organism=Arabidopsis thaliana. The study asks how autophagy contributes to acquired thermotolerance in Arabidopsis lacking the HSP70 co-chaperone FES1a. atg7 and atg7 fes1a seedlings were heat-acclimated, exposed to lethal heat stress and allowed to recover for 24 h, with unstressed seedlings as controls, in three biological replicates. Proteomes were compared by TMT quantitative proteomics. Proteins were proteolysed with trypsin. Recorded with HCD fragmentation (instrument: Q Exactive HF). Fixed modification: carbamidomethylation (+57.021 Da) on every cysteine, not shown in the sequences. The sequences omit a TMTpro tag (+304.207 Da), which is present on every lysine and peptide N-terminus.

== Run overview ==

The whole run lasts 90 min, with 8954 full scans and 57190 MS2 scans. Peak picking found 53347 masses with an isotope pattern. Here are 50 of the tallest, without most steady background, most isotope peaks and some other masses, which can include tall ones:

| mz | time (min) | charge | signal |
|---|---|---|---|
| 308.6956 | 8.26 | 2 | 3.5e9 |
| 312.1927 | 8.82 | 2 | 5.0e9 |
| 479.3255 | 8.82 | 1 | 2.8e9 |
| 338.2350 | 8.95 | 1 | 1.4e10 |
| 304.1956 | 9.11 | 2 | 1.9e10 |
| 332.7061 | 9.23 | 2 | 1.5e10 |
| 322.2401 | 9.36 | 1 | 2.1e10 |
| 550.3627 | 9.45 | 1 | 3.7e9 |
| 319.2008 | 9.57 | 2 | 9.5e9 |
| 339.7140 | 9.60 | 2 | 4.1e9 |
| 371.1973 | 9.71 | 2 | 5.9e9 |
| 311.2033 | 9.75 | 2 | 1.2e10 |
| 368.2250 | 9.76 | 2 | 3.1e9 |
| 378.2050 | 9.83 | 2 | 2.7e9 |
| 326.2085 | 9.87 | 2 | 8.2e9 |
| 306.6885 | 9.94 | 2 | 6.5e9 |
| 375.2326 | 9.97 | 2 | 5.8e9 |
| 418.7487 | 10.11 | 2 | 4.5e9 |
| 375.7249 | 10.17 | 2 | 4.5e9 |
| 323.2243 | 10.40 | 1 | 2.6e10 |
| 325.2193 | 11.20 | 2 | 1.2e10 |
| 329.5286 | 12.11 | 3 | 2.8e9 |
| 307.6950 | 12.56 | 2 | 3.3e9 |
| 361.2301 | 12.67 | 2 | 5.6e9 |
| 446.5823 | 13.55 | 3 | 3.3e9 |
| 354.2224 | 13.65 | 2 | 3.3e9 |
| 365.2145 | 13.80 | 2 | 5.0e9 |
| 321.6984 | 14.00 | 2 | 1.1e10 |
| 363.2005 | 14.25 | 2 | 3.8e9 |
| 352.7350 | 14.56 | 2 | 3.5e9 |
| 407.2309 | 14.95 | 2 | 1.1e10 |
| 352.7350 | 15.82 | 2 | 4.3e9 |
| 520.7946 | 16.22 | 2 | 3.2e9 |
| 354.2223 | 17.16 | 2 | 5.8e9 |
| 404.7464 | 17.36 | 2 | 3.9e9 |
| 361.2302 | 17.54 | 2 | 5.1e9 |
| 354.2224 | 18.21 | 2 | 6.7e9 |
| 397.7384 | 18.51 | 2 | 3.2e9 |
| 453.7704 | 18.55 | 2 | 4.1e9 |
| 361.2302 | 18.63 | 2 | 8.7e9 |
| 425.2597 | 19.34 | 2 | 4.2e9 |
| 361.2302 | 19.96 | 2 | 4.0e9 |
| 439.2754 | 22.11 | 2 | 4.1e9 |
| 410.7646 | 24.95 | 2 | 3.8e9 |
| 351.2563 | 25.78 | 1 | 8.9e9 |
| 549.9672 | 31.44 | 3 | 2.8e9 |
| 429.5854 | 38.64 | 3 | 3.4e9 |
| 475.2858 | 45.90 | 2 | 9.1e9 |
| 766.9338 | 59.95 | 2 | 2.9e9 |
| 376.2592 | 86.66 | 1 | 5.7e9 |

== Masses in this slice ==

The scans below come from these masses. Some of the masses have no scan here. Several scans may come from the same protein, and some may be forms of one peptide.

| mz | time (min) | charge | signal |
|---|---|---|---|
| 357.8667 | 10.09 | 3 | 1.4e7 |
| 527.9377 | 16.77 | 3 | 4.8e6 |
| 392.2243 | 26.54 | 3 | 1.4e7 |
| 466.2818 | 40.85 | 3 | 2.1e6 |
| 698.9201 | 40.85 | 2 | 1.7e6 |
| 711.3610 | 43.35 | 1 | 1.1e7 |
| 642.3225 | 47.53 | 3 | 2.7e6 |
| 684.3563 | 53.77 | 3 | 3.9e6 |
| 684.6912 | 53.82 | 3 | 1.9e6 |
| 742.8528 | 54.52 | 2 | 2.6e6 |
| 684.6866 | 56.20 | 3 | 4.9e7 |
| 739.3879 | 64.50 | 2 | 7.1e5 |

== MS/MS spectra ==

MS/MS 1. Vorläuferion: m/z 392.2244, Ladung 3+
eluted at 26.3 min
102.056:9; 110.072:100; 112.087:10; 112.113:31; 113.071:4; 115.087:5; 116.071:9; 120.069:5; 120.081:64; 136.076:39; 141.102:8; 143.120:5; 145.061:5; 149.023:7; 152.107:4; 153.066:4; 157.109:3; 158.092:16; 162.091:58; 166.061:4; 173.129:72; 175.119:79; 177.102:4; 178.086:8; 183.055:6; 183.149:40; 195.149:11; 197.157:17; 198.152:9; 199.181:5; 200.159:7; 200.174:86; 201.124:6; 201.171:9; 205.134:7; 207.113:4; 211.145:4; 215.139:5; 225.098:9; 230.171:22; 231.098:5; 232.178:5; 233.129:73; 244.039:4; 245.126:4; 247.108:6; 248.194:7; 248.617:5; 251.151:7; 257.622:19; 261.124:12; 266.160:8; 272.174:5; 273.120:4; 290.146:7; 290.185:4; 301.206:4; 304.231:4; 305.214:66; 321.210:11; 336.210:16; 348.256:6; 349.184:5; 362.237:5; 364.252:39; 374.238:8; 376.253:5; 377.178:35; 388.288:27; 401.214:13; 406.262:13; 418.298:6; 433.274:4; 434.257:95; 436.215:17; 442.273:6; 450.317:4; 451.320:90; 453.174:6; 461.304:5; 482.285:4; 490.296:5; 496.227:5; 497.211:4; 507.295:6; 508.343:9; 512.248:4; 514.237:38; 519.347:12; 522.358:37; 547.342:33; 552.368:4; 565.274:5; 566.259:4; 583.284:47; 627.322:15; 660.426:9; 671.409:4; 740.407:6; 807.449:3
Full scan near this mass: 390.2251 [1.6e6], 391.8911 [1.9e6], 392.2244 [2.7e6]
Marked peaks: 102.056 (imm E); 110.072 (imm H); 112.087 (imm R-NH3); 157.109 (y1-H2O); 158.092 (y1-NH3); 175.119 (y1); 248.617 (y4-H2O^2); 257.622 (y4^2); 273.120 (y2-NH3); 290.146 (y2); 305.214 (tag ion); 377.178 (y3); 406.262 (a1); 434.257 (b1); 496.227 (y4-H2O); 497.211 (y4-NH3); 514.237 (y4); 519.347 (a2); 547.342 (b2); 627.322 (y5); 660.426 (b3); 740.407 (y6)
Plausible peptides:
#1 EILHSDR via the M+1 peak (confidence 0.99)

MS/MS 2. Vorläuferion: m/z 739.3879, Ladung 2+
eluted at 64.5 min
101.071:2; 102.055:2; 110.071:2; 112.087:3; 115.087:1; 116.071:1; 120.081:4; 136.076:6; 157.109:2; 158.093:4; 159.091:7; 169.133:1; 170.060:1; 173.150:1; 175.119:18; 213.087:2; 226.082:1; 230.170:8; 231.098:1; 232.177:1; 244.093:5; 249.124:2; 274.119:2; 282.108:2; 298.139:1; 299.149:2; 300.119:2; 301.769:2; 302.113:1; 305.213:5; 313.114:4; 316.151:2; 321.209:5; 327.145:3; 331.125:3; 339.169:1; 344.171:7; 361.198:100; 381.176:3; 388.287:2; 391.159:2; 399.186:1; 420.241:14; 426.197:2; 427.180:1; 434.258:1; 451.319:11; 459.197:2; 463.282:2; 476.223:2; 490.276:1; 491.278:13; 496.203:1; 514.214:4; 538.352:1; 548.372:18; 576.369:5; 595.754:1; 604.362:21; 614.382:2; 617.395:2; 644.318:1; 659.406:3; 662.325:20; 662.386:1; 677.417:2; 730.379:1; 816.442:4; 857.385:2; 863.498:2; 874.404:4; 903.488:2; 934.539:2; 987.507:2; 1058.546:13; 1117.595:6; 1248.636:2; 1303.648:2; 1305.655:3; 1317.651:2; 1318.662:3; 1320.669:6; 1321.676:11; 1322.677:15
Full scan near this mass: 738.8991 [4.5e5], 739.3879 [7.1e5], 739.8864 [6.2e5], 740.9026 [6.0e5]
Marked peaks: 112.087 (imm R-NH3); 157.109 (y1-H2O); 158.093 (y1-NH3); 159.091 (imm W); 175.119 (y1); 213.087 (int PD); 274.119 (int DW-CO); 282.108 (int PDS-H2O); 300.119 (int PDS); 302.113 (int DW); 305.213 (tag ion); 344.171 (y2-NH3); 361.198 (y2); 399.186 (int PDSV); 420.241 (b1); 459.197 (y3-NH3); 463.282 (a2); 476.223 (y3); 491.278 (b2); 514.214 (int PDSVD); 576.369 (a3); 604.362 (b3); 644.318 (y5-H2O); 662.325 (y5); 730.379 (precursor-H2O^2); 816.442 (b5); 857.385 (y7-NH3); 874.404 (y7); 1303.648 (b9)
Plausible peptides:
#1 DALPDSVDWR (confidence 0.99)

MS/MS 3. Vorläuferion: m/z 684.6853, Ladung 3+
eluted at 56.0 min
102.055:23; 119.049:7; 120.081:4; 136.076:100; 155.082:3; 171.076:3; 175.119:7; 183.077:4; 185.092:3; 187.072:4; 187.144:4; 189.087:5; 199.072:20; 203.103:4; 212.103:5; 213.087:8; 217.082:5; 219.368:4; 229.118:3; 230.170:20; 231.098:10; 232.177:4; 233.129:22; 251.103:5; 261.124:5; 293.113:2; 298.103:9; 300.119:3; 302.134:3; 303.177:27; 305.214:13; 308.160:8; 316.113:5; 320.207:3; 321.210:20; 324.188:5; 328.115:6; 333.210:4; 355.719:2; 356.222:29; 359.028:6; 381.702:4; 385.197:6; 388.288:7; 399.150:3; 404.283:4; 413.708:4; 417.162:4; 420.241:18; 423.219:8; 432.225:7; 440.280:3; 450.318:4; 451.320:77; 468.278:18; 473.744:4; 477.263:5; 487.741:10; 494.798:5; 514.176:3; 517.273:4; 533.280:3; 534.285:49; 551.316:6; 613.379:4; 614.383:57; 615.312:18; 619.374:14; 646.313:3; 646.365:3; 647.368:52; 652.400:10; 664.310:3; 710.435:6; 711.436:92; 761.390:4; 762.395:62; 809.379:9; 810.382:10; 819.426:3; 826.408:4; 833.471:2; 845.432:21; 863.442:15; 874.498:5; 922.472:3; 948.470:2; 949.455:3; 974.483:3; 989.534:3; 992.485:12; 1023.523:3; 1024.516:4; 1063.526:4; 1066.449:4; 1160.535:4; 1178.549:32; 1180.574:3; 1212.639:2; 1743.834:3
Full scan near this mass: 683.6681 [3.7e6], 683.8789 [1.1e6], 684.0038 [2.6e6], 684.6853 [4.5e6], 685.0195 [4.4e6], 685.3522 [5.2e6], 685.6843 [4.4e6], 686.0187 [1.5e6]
Marked peaks: 102.055 (imm E); 136.076 (imm Y); 187.072 (int AD); 189.087 (int DT-CO); 199.072 (int DT-H2O); 203.103 (int TE-CO); 213.087 (int TE-H2O); 217.082 (int DT); 229.118 (int ID); 231.098 (int TE); 233.129 (int YP-CO); 261.124 (int YP); 298.103 (int EAD-H2O); 302.134 (int TEA); 305.214 (tag ion); 316.113 (int EAD); 356.222 (y3^2); 417.162 (int DTEA); 420.241 (b1); 451.320 (y1); 477.263 (b2); 534.285 (b3); 614.383 (y2); 619.374 (a4); 647.368 (b4); 711.436 (y3); 762.395 (b5); 845.432 (b6-H2O); 863.442 (b6); 874.498 (y4); 974.483 (b7-H2O); 989.534 (y5); 992.485 (b7); 1063.526 (b8); 1160.535 (b9-H2O); 1178.549 (b9)
Plausible peptides:
#1 N(deam)GGIDTEADYPYK (confidence 0.99)

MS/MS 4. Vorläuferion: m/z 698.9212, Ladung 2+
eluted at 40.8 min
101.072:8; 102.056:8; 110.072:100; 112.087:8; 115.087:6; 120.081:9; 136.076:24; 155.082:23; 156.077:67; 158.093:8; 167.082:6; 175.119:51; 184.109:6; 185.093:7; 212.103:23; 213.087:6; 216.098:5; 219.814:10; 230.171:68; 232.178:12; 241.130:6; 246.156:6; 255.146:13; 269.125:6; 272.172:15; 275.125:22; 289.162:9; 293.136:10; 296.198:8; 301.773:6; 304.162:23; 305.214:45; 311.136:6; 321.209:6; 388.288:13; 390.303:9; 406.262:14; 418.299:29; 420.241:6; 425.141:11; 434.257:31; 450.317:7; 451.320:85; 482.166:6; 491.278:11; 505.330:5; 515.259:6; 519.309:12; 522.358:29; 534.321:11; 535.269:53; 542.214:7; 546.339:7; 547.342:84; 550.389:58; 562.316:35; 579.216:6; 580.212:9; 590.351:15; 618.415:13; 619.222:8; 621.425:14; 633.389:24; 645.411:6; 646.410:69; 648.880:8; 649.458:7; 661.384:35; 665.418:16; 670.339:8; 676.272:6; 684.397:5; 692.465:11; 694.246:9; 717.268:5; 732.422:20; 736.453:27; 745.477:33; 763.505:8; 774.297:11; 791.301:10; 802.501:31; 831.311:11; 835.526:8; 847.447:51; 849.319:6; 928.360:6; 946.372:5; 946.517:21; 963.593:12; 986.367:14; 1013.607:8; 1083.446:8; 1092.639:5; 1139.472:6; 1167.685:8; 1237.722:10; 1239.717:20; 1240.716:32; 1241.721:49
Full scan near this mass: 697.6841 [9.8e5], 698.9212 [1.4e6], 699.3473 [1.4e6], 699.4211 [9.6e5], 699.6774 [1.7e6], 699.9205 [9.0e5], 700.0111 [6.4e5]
Marked peaks: 102.056 (imm E); 305.214 (tag ion); 406.262 (a1); 434.257 (b1); 451.320 (y1); 491.278 (b2); 534.321 (a3); 550.389 (y2); 562.316 (b3); 633.389 (a4); 661.384 (b4); 665.418 (y3); 732.422 (b5); 736.453 (y4); 835.526 (y5); 847.447 (b6); 946.517 (b7)
Plausible peptides:
#1 EGAVADVK (confidence 0.99)
Another precursor seems to contribute: LEVVGPGGPPDGHGDDHH/3 at m/z 699.34, with 156.077 (y1); 293.136 (y2); 547.342 (b2); 580.212 (y5); 646.410 (b3); 717.268 (y6); 745.477 (b4); 774.297 (y7); 802.501 (b5); 986.367 (y9)

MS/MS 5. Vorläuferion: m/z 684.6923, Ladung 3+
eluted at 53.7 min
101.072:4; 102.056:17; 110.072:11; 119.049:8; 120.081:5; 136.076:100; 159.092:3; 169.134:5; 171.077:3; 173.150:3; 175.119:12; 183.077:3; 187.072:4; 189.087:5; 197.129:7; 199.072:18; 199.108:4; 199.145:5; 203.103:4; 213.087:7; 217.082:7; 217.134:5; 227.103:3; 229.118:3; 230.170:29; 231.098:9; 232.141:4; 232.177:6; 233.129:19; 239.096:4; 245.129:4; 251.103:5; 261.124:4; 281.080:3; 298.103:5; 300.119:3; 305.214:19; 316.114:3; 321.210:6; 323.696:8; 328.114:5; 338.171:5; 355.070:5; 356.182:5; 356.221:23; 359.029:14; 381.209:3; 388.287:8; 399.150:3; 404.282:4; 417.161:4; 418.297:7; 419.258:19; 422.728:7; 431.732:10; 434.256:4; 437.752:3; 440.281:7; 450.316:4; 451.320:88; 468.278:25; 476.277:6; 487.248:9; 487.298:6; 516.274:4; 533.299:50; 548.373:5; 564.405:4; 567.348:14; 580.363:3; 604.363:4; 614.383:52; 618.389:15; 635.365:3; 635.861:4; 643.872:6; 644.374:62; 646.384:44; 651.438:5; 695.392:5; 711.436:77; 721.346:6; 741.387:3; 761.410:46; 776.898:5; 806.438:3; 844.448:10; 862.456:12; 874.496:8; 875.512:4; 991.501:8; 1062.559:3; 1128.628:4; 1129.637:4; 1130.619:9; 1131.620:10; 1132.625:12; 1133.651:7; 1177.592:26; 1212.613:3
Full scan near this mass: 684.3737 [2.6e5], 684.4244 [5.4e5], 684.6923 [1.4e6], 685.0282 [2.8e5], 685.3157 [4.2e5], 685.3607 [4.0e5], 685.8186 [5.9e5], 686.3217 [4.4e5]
Marked peaks: 102.056 (imm E); 136.076 (imm Y); 187.072 (int AD); 189.087 (int DT-CO); 199.072 (int DT-H2O); 203.103 (int TE-CO); 213.087 (int TE-H2O); 217.082 (int DT); 229.118 (int ID); 231.098 (int TE); 233.129 (int YP-CO); 261.124 (int YP); 298.103 (int EAD-H2O); 305.214 (tag ion); 316.114 (int EAD); 356.221 (y3^2); 417.161 (int DTEA); 419.258 (b1); 437.752 (y4^2); 451.320 (y1); 476.277 (b2); 516.274 (b3-NH3); 533.299 (b3); 614.383 (y2); 618.389 (a4); 646.384 (b4); 711.436 (y3); 761.410 (b5); 844.448 (b6-H2O); 862.456 (b6); 874.496 (y4); 991.501 (b7)
Plausible peptides:
#1 NGGIDTEADYPYK via the M+1 peak (confidence 0.99)

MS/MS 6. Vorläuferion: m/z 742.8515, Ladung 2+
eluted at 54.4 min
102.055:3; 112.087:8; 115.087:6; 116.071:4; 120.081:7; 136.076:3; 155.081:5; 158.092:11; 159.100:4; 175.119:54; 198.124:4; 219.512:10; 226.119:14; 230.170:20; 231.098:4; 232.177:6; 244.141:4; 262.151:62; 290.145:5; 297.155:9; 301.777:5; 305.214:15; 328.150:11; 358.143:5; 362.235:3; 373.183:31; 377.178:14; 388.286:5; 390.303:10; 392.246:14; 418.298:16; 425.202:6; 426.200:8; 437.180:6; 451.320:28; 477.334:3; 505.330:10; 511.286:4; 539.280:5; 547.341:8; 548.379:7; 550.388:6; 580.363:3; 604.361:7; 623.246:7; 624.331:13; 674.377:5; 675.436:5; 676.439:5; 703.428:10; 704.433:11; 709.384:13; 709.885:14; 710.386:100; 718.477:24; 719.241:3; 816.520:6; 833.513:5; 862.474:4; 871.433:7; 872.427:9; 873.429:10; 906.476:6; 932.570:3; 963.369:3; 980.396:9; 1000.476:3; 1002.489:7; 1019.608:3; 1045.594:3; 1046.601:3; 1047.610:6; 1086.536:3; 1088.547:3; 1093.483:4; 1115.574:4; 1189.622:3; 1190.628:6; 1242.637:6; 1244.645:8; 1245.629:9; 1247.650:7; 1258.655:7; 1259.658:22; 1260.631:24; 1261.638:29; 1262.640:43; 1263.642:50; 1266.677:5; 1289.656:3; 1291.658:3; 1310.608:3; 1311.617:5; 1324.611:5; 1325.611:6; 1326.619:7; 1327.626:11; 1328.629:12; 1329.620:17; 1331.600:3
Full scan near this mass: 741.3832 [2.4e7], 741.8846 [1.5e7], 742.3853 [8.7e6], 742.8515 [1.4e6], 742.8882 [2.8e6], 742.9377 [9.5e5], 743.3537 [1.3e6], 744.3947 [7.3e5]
Marked peaks: 102.055 (imm E); 112.087 (imm R-NH3); 158.092 (y1-NH3); 175.119 (y1); 244.141 (y2-H2O); 262.151 (y2); 305.214 (tag ion); 377.178 (y3); 392.246 (b1); 477.334 (a2); 505.330 (b2); 623.246 (y5); 862.474 (b5); 1310.608 (b9); 1311.617 (b9 13C)
Plausible peptides:
#1 SLPMEMDDSR (confidence 0.90)
Another precursor seems to contribute: LEGVINDM(ox)DR/2 at m/z 741.38, with 290.145 (y2); 437.180 (y3); 547.341 (b2); 604.361 (b3); 703.428 (b4); 816.520 (b5)

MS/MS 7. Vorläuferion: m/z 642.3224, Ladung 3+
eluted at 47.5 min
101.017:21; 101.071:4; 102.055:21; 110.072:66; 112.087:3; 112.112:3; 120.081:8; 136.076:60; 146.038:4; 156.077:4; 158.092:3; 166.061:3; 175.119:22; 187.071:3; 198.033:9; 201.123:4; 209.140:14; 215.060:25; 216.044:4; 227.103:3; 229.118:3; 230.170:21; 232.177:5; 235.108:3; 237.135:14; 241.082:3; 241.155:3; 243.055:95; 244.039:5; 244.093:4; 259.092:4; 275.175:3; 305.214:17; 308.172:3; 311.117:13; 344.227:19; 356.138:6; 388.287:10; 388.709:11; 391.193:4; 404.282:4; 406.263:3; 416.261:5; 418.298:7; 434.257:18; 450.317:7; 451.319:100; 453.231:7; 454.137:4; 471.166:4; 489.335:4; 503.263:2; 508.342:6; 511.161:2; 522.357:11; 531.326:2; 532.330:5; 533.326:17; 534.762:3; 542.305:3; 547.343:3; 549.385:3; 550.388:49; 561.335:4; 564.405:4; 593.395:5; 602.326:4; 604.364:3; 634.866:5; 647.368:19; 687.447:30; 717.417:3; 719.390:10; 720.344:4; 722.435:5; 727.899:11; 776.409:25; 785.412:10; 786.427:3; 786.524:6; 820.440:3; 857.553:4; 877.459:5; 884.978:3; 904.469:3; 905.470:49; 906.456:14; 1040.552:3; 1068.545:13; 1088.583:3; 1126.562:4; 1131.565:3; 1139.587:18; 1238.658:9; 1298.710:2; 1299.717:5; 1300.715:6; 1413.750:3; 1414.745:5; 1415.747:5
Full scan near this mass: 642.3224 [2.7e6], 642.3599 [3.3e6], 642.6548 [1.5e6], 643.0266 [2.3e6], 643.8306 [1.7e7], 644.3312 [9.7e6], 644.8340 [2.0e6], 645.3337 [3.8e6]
Marked peaks: 102.055 (imm E); 112.087 (imm R-NH3); 158.092 (y1-NH3); 175.119 (y1); 305.214 (tag ion); 404.282 (b1); 533.326 (b2); 647.368 (b3); 717.417 (y5); 776.409 (b4)
Plausible peptides:
#1 VENEEGDGATRERR via the M+3 peak (confidence 0.65)
#2 none of these (confidence 0.35)

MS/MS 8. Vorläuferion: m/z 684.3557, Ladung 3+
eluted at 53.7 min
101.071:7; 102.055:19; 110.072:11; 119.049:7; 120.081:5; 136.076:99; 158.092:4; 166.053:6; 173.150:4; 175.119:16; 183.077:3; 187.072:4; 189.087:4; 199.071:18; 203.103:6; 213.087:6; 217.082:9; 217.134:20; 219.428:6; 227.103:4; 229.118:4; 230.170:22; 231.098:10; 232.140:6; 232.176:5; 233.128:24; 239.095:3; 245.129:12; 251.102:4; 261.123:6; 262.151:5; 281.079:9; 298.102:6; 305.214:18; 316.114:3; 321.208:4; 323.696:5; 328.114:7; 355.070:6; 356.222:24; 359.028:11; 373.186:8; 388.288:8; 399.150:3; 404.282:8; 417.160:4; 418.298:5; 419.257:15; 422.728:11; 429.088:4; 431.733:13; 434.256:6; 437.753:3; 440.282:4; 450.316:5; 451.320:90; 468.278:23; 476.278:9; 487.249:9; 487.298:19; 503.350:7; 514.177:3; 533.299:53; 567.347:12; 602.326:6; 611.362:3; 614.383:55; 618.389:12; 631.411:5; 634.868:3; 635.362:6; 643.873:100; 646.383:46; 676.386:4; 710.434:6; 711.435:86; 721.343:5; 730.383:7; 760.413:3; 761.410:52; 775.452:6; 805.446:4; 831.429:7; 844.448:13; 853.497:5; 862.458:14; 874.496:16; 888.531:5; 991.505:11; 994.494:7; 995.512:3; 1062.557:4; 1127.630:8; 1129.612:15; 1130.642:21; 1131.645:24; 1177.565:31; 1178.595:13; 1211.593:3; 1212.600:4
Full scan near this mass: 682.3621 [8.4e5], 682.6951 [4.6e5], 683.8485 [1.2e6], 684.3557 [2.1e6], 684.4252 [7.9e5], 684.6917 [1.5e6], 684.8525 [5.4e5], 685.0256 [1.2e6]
Relative to scan 3, this peptide measures about 0.99 Da lighter. The peaks in common include that scan's y1, y2, y3, y3^2 and y4. Shifted by that mass: that scan's b1 to 419.257, b2 to 476.278, b3 to 533.299, b4 to 646.383, b5 to 761.410.
Marked peaks: 102.055 (imm E); 136.076 (imm Y); 187.072 (int AD); 189.087 (int DT-CO); 199.071 (int DT-H2O); 203.103 (int TE-CO); 213.087 (int TE-H2O); 217.082 (int DT); 229.118 (int ID); 231.098 (int TE); 233.128 (int YP-CO); 261.123 (int YP); 298.102 (int EAD-H2O); 305.214 (tag ion); 316.114 (int EAD); 356.222 (y3^2); 417.160 (int DTEA); 419.257 (b1); 437.753 (y4^2); 451.320 (y1); 476.278 (b2); 533.299 (b3); 614.383 (y2); 618.389 (a4); 646.383 (b4); 711.435 (y3); 761.410 (b5); 844.448 (b6-H2O); 862.458 (b6); 874.496 (y4); 991.505 (b7); 1177.565 (b9)
Plausible peptides:
#1 NGGIDTEADYPYK (confidence 0.99)

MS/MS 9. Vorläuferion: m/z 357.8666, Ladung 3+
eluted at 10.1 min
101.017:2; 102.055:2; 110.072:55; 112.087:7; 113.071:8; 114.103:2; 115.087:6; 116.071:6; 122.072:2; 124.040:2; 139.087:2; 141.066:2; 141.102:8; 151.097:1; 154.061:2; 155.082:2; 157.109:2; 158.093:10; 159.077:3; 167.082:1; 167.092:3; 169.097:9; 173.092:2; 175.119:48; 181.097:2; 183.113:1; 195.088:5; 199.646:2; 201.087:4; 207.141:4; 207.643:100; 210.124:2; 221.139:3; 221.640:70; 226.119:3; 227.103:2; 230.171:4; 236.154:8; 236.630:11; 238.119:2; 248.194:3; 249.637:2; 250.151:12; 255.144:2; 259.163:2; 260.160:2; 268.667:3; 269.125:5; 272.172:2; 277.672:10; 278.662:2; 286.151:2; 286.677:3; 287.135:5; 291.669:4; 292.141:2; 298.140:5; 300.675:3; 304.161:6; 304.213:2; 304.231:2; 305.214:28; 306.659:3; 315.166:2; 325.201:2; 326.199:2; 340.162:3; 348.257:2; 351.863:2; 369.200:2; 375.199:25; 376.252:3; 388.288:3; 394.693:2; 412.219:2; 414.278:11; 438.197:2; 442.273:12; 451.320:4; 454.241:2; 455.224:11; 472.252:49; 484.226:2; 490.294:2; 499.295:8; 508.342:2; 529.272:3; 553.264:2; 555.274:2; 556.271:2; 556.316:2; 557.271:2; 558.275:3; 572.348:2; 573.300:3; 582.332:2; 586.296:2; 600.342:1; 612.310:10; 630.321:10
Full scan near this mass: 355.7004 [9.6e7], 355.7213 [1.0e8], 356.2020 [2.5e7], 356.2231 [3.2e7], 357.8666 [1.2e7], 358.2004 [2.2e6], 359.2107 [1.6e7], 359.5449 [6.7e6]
Marked peaks: 102.055 (imm E); 110.072 (imm H); 112.087 (imm R-NH3); 141.066 (int GT-H2O); 141.102 (int PA-CO); 157.109 (y1-H2O); 158.093 (y1-NH3); 159.077 (int GT); 169.097 (int PA); 173.092 (int AE-CO); 175.119 (y1); 201.087 (int AE); 221.640 (b1^2); 236.630 (y4^2); 250.151 (b2^2); 286.151 (y2-H2O); 287.135 (y2-NH3); 291.669 (b3-H2O^2); 298.140 (int PAE); 300.675 (b3^2); 304.161 (y2); 305.214 (tag ion); 306.659 (y6-H2O^2); 351.863 (precursor-H2O^3); 375.199 (y3); 414.278 (a1); 442.273 (b1); 454.241 (y4-H2O); 455.224 (y4-NH3); 472.252 (y4); 499.295 (b2); 556.271 (y5-NH3); 572.348 (a3); 573.300 (y5); 582.332 (b3-H2O); 600.342 (b3); 612.310 (y6-H2O); 630.321 (y6)
Plausible peptides:
#1 HGTPAER (confidence 0.99)

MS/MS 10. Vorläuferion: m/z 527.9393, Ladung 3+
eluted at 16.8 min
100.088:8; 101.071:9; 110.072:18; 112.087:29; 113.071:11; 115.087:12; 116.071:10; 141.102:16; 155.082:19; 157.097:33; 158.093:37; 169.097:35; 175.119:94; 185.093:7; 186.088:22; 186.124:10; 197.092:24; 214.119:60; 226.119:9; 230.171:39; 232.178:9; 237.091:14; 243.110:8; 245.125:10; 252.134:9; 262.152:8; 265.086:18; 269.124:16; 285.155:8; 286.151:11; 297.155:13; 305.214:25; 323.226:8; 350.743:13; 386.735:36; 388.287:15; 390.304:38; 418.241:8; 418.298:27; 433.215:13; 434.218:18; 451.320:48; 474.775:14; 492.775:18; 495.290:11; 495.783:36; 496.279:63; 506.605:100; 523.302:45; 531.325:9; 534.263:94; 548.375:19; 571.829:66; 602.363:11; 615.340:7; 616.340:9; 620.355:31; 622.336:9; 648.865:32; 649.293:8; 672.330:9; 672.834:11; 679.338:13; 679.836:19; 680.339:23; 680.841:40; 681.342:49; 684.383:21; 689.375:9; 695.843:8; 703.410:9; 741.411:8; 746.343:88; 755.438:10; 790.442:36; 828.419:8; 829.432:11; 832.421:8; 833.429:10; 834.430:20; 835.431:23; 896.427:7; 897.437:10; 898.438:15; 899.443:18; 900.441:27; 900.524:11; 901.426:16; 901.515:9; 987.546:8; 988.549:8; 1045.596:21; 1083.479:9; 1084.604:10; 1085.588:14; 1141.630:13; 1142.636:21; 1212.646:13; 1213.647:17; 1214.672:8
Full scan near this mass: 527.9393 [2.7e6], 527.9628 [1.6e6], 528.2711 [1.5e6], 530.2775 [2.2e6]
Marked peaks: 112.087 (imm R-NH3); 158.093 (y1-NH3); 175.119 (y1); 245.125 (y2-NH3); 262.152 (y2); 305.214 (tag ion); 390.304 (a1); 418.298 (b1); 433.215 (y4); 506.605 (precursor-CH4SO^3); 534.263 (y5); 649.293 (y6); 746.343 (y7); 1085.588 (b7-CH4SO)
Plausible peptides:
#1 IM(ox)RDPDTGNSR (confidence 0.99)

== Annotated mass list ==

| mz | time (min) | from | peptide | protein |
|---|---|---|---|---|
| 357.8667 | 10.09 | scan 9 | HGTPAER | Splicing factor 3B subunit 4 (A0A7G2E980) |
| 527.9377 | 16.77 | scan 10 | IM(ox)RDPDTGNSR | Splicing factor 3B subunit 4 (A0A7G2E980) |
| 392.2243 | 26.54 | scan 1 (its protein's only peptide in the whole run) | EILHSDR via the M+1 peak | RING-type E3 ubiquitin transferase (A0A7G2ERR4) (rests on one peptide) |
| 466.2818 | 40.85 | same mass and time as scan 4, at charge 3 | EGAVADVK | RD21B |
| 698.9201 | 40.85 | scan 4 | EGAVADVK | RD21B |
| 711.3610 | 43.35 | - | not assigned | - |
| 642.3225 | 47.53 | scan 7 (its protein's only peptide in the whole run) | VENEEGDGATRERR via the M+3 peak (uncertain) | RING-type E3 ubiquitin transferase (A0A7G2ERR4), if the peptide is right (rests on one peptide) |
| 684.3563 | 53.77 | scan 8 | NGGIDTEADYPYK | RD21B |
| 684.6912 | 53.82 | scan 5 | NGGIDTEADYPYK via the M+1 peak | RD21B |
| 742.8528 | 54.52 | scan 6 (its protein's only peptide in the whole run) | SLPMEMDDSR | 60S ribosomal export protein NMD3 (A0A7G2EB84) (rests on one peptide) |
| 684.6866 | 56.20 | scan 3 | N(deam)GGIDTEADYPYK | RD21B |
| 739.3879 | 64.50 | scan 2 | DALPDSVDWR | RD21B |

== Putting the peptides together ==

- Scans 2, 3, 4, 5 and 8: 3 peptides of Probable cysteine protease RD21B (RD21B, Q9FMH8). These scans cover residues 136-145, 147-154 and 216-228 of its 463 residues.
- Scans 9 and 10: 2 peptides of Splicing factor 3B subunit 4 (AT9943_LOCUS7050, A0A7G2E980). These scans cover residues 528-538 and 583-589 of its 761 residues.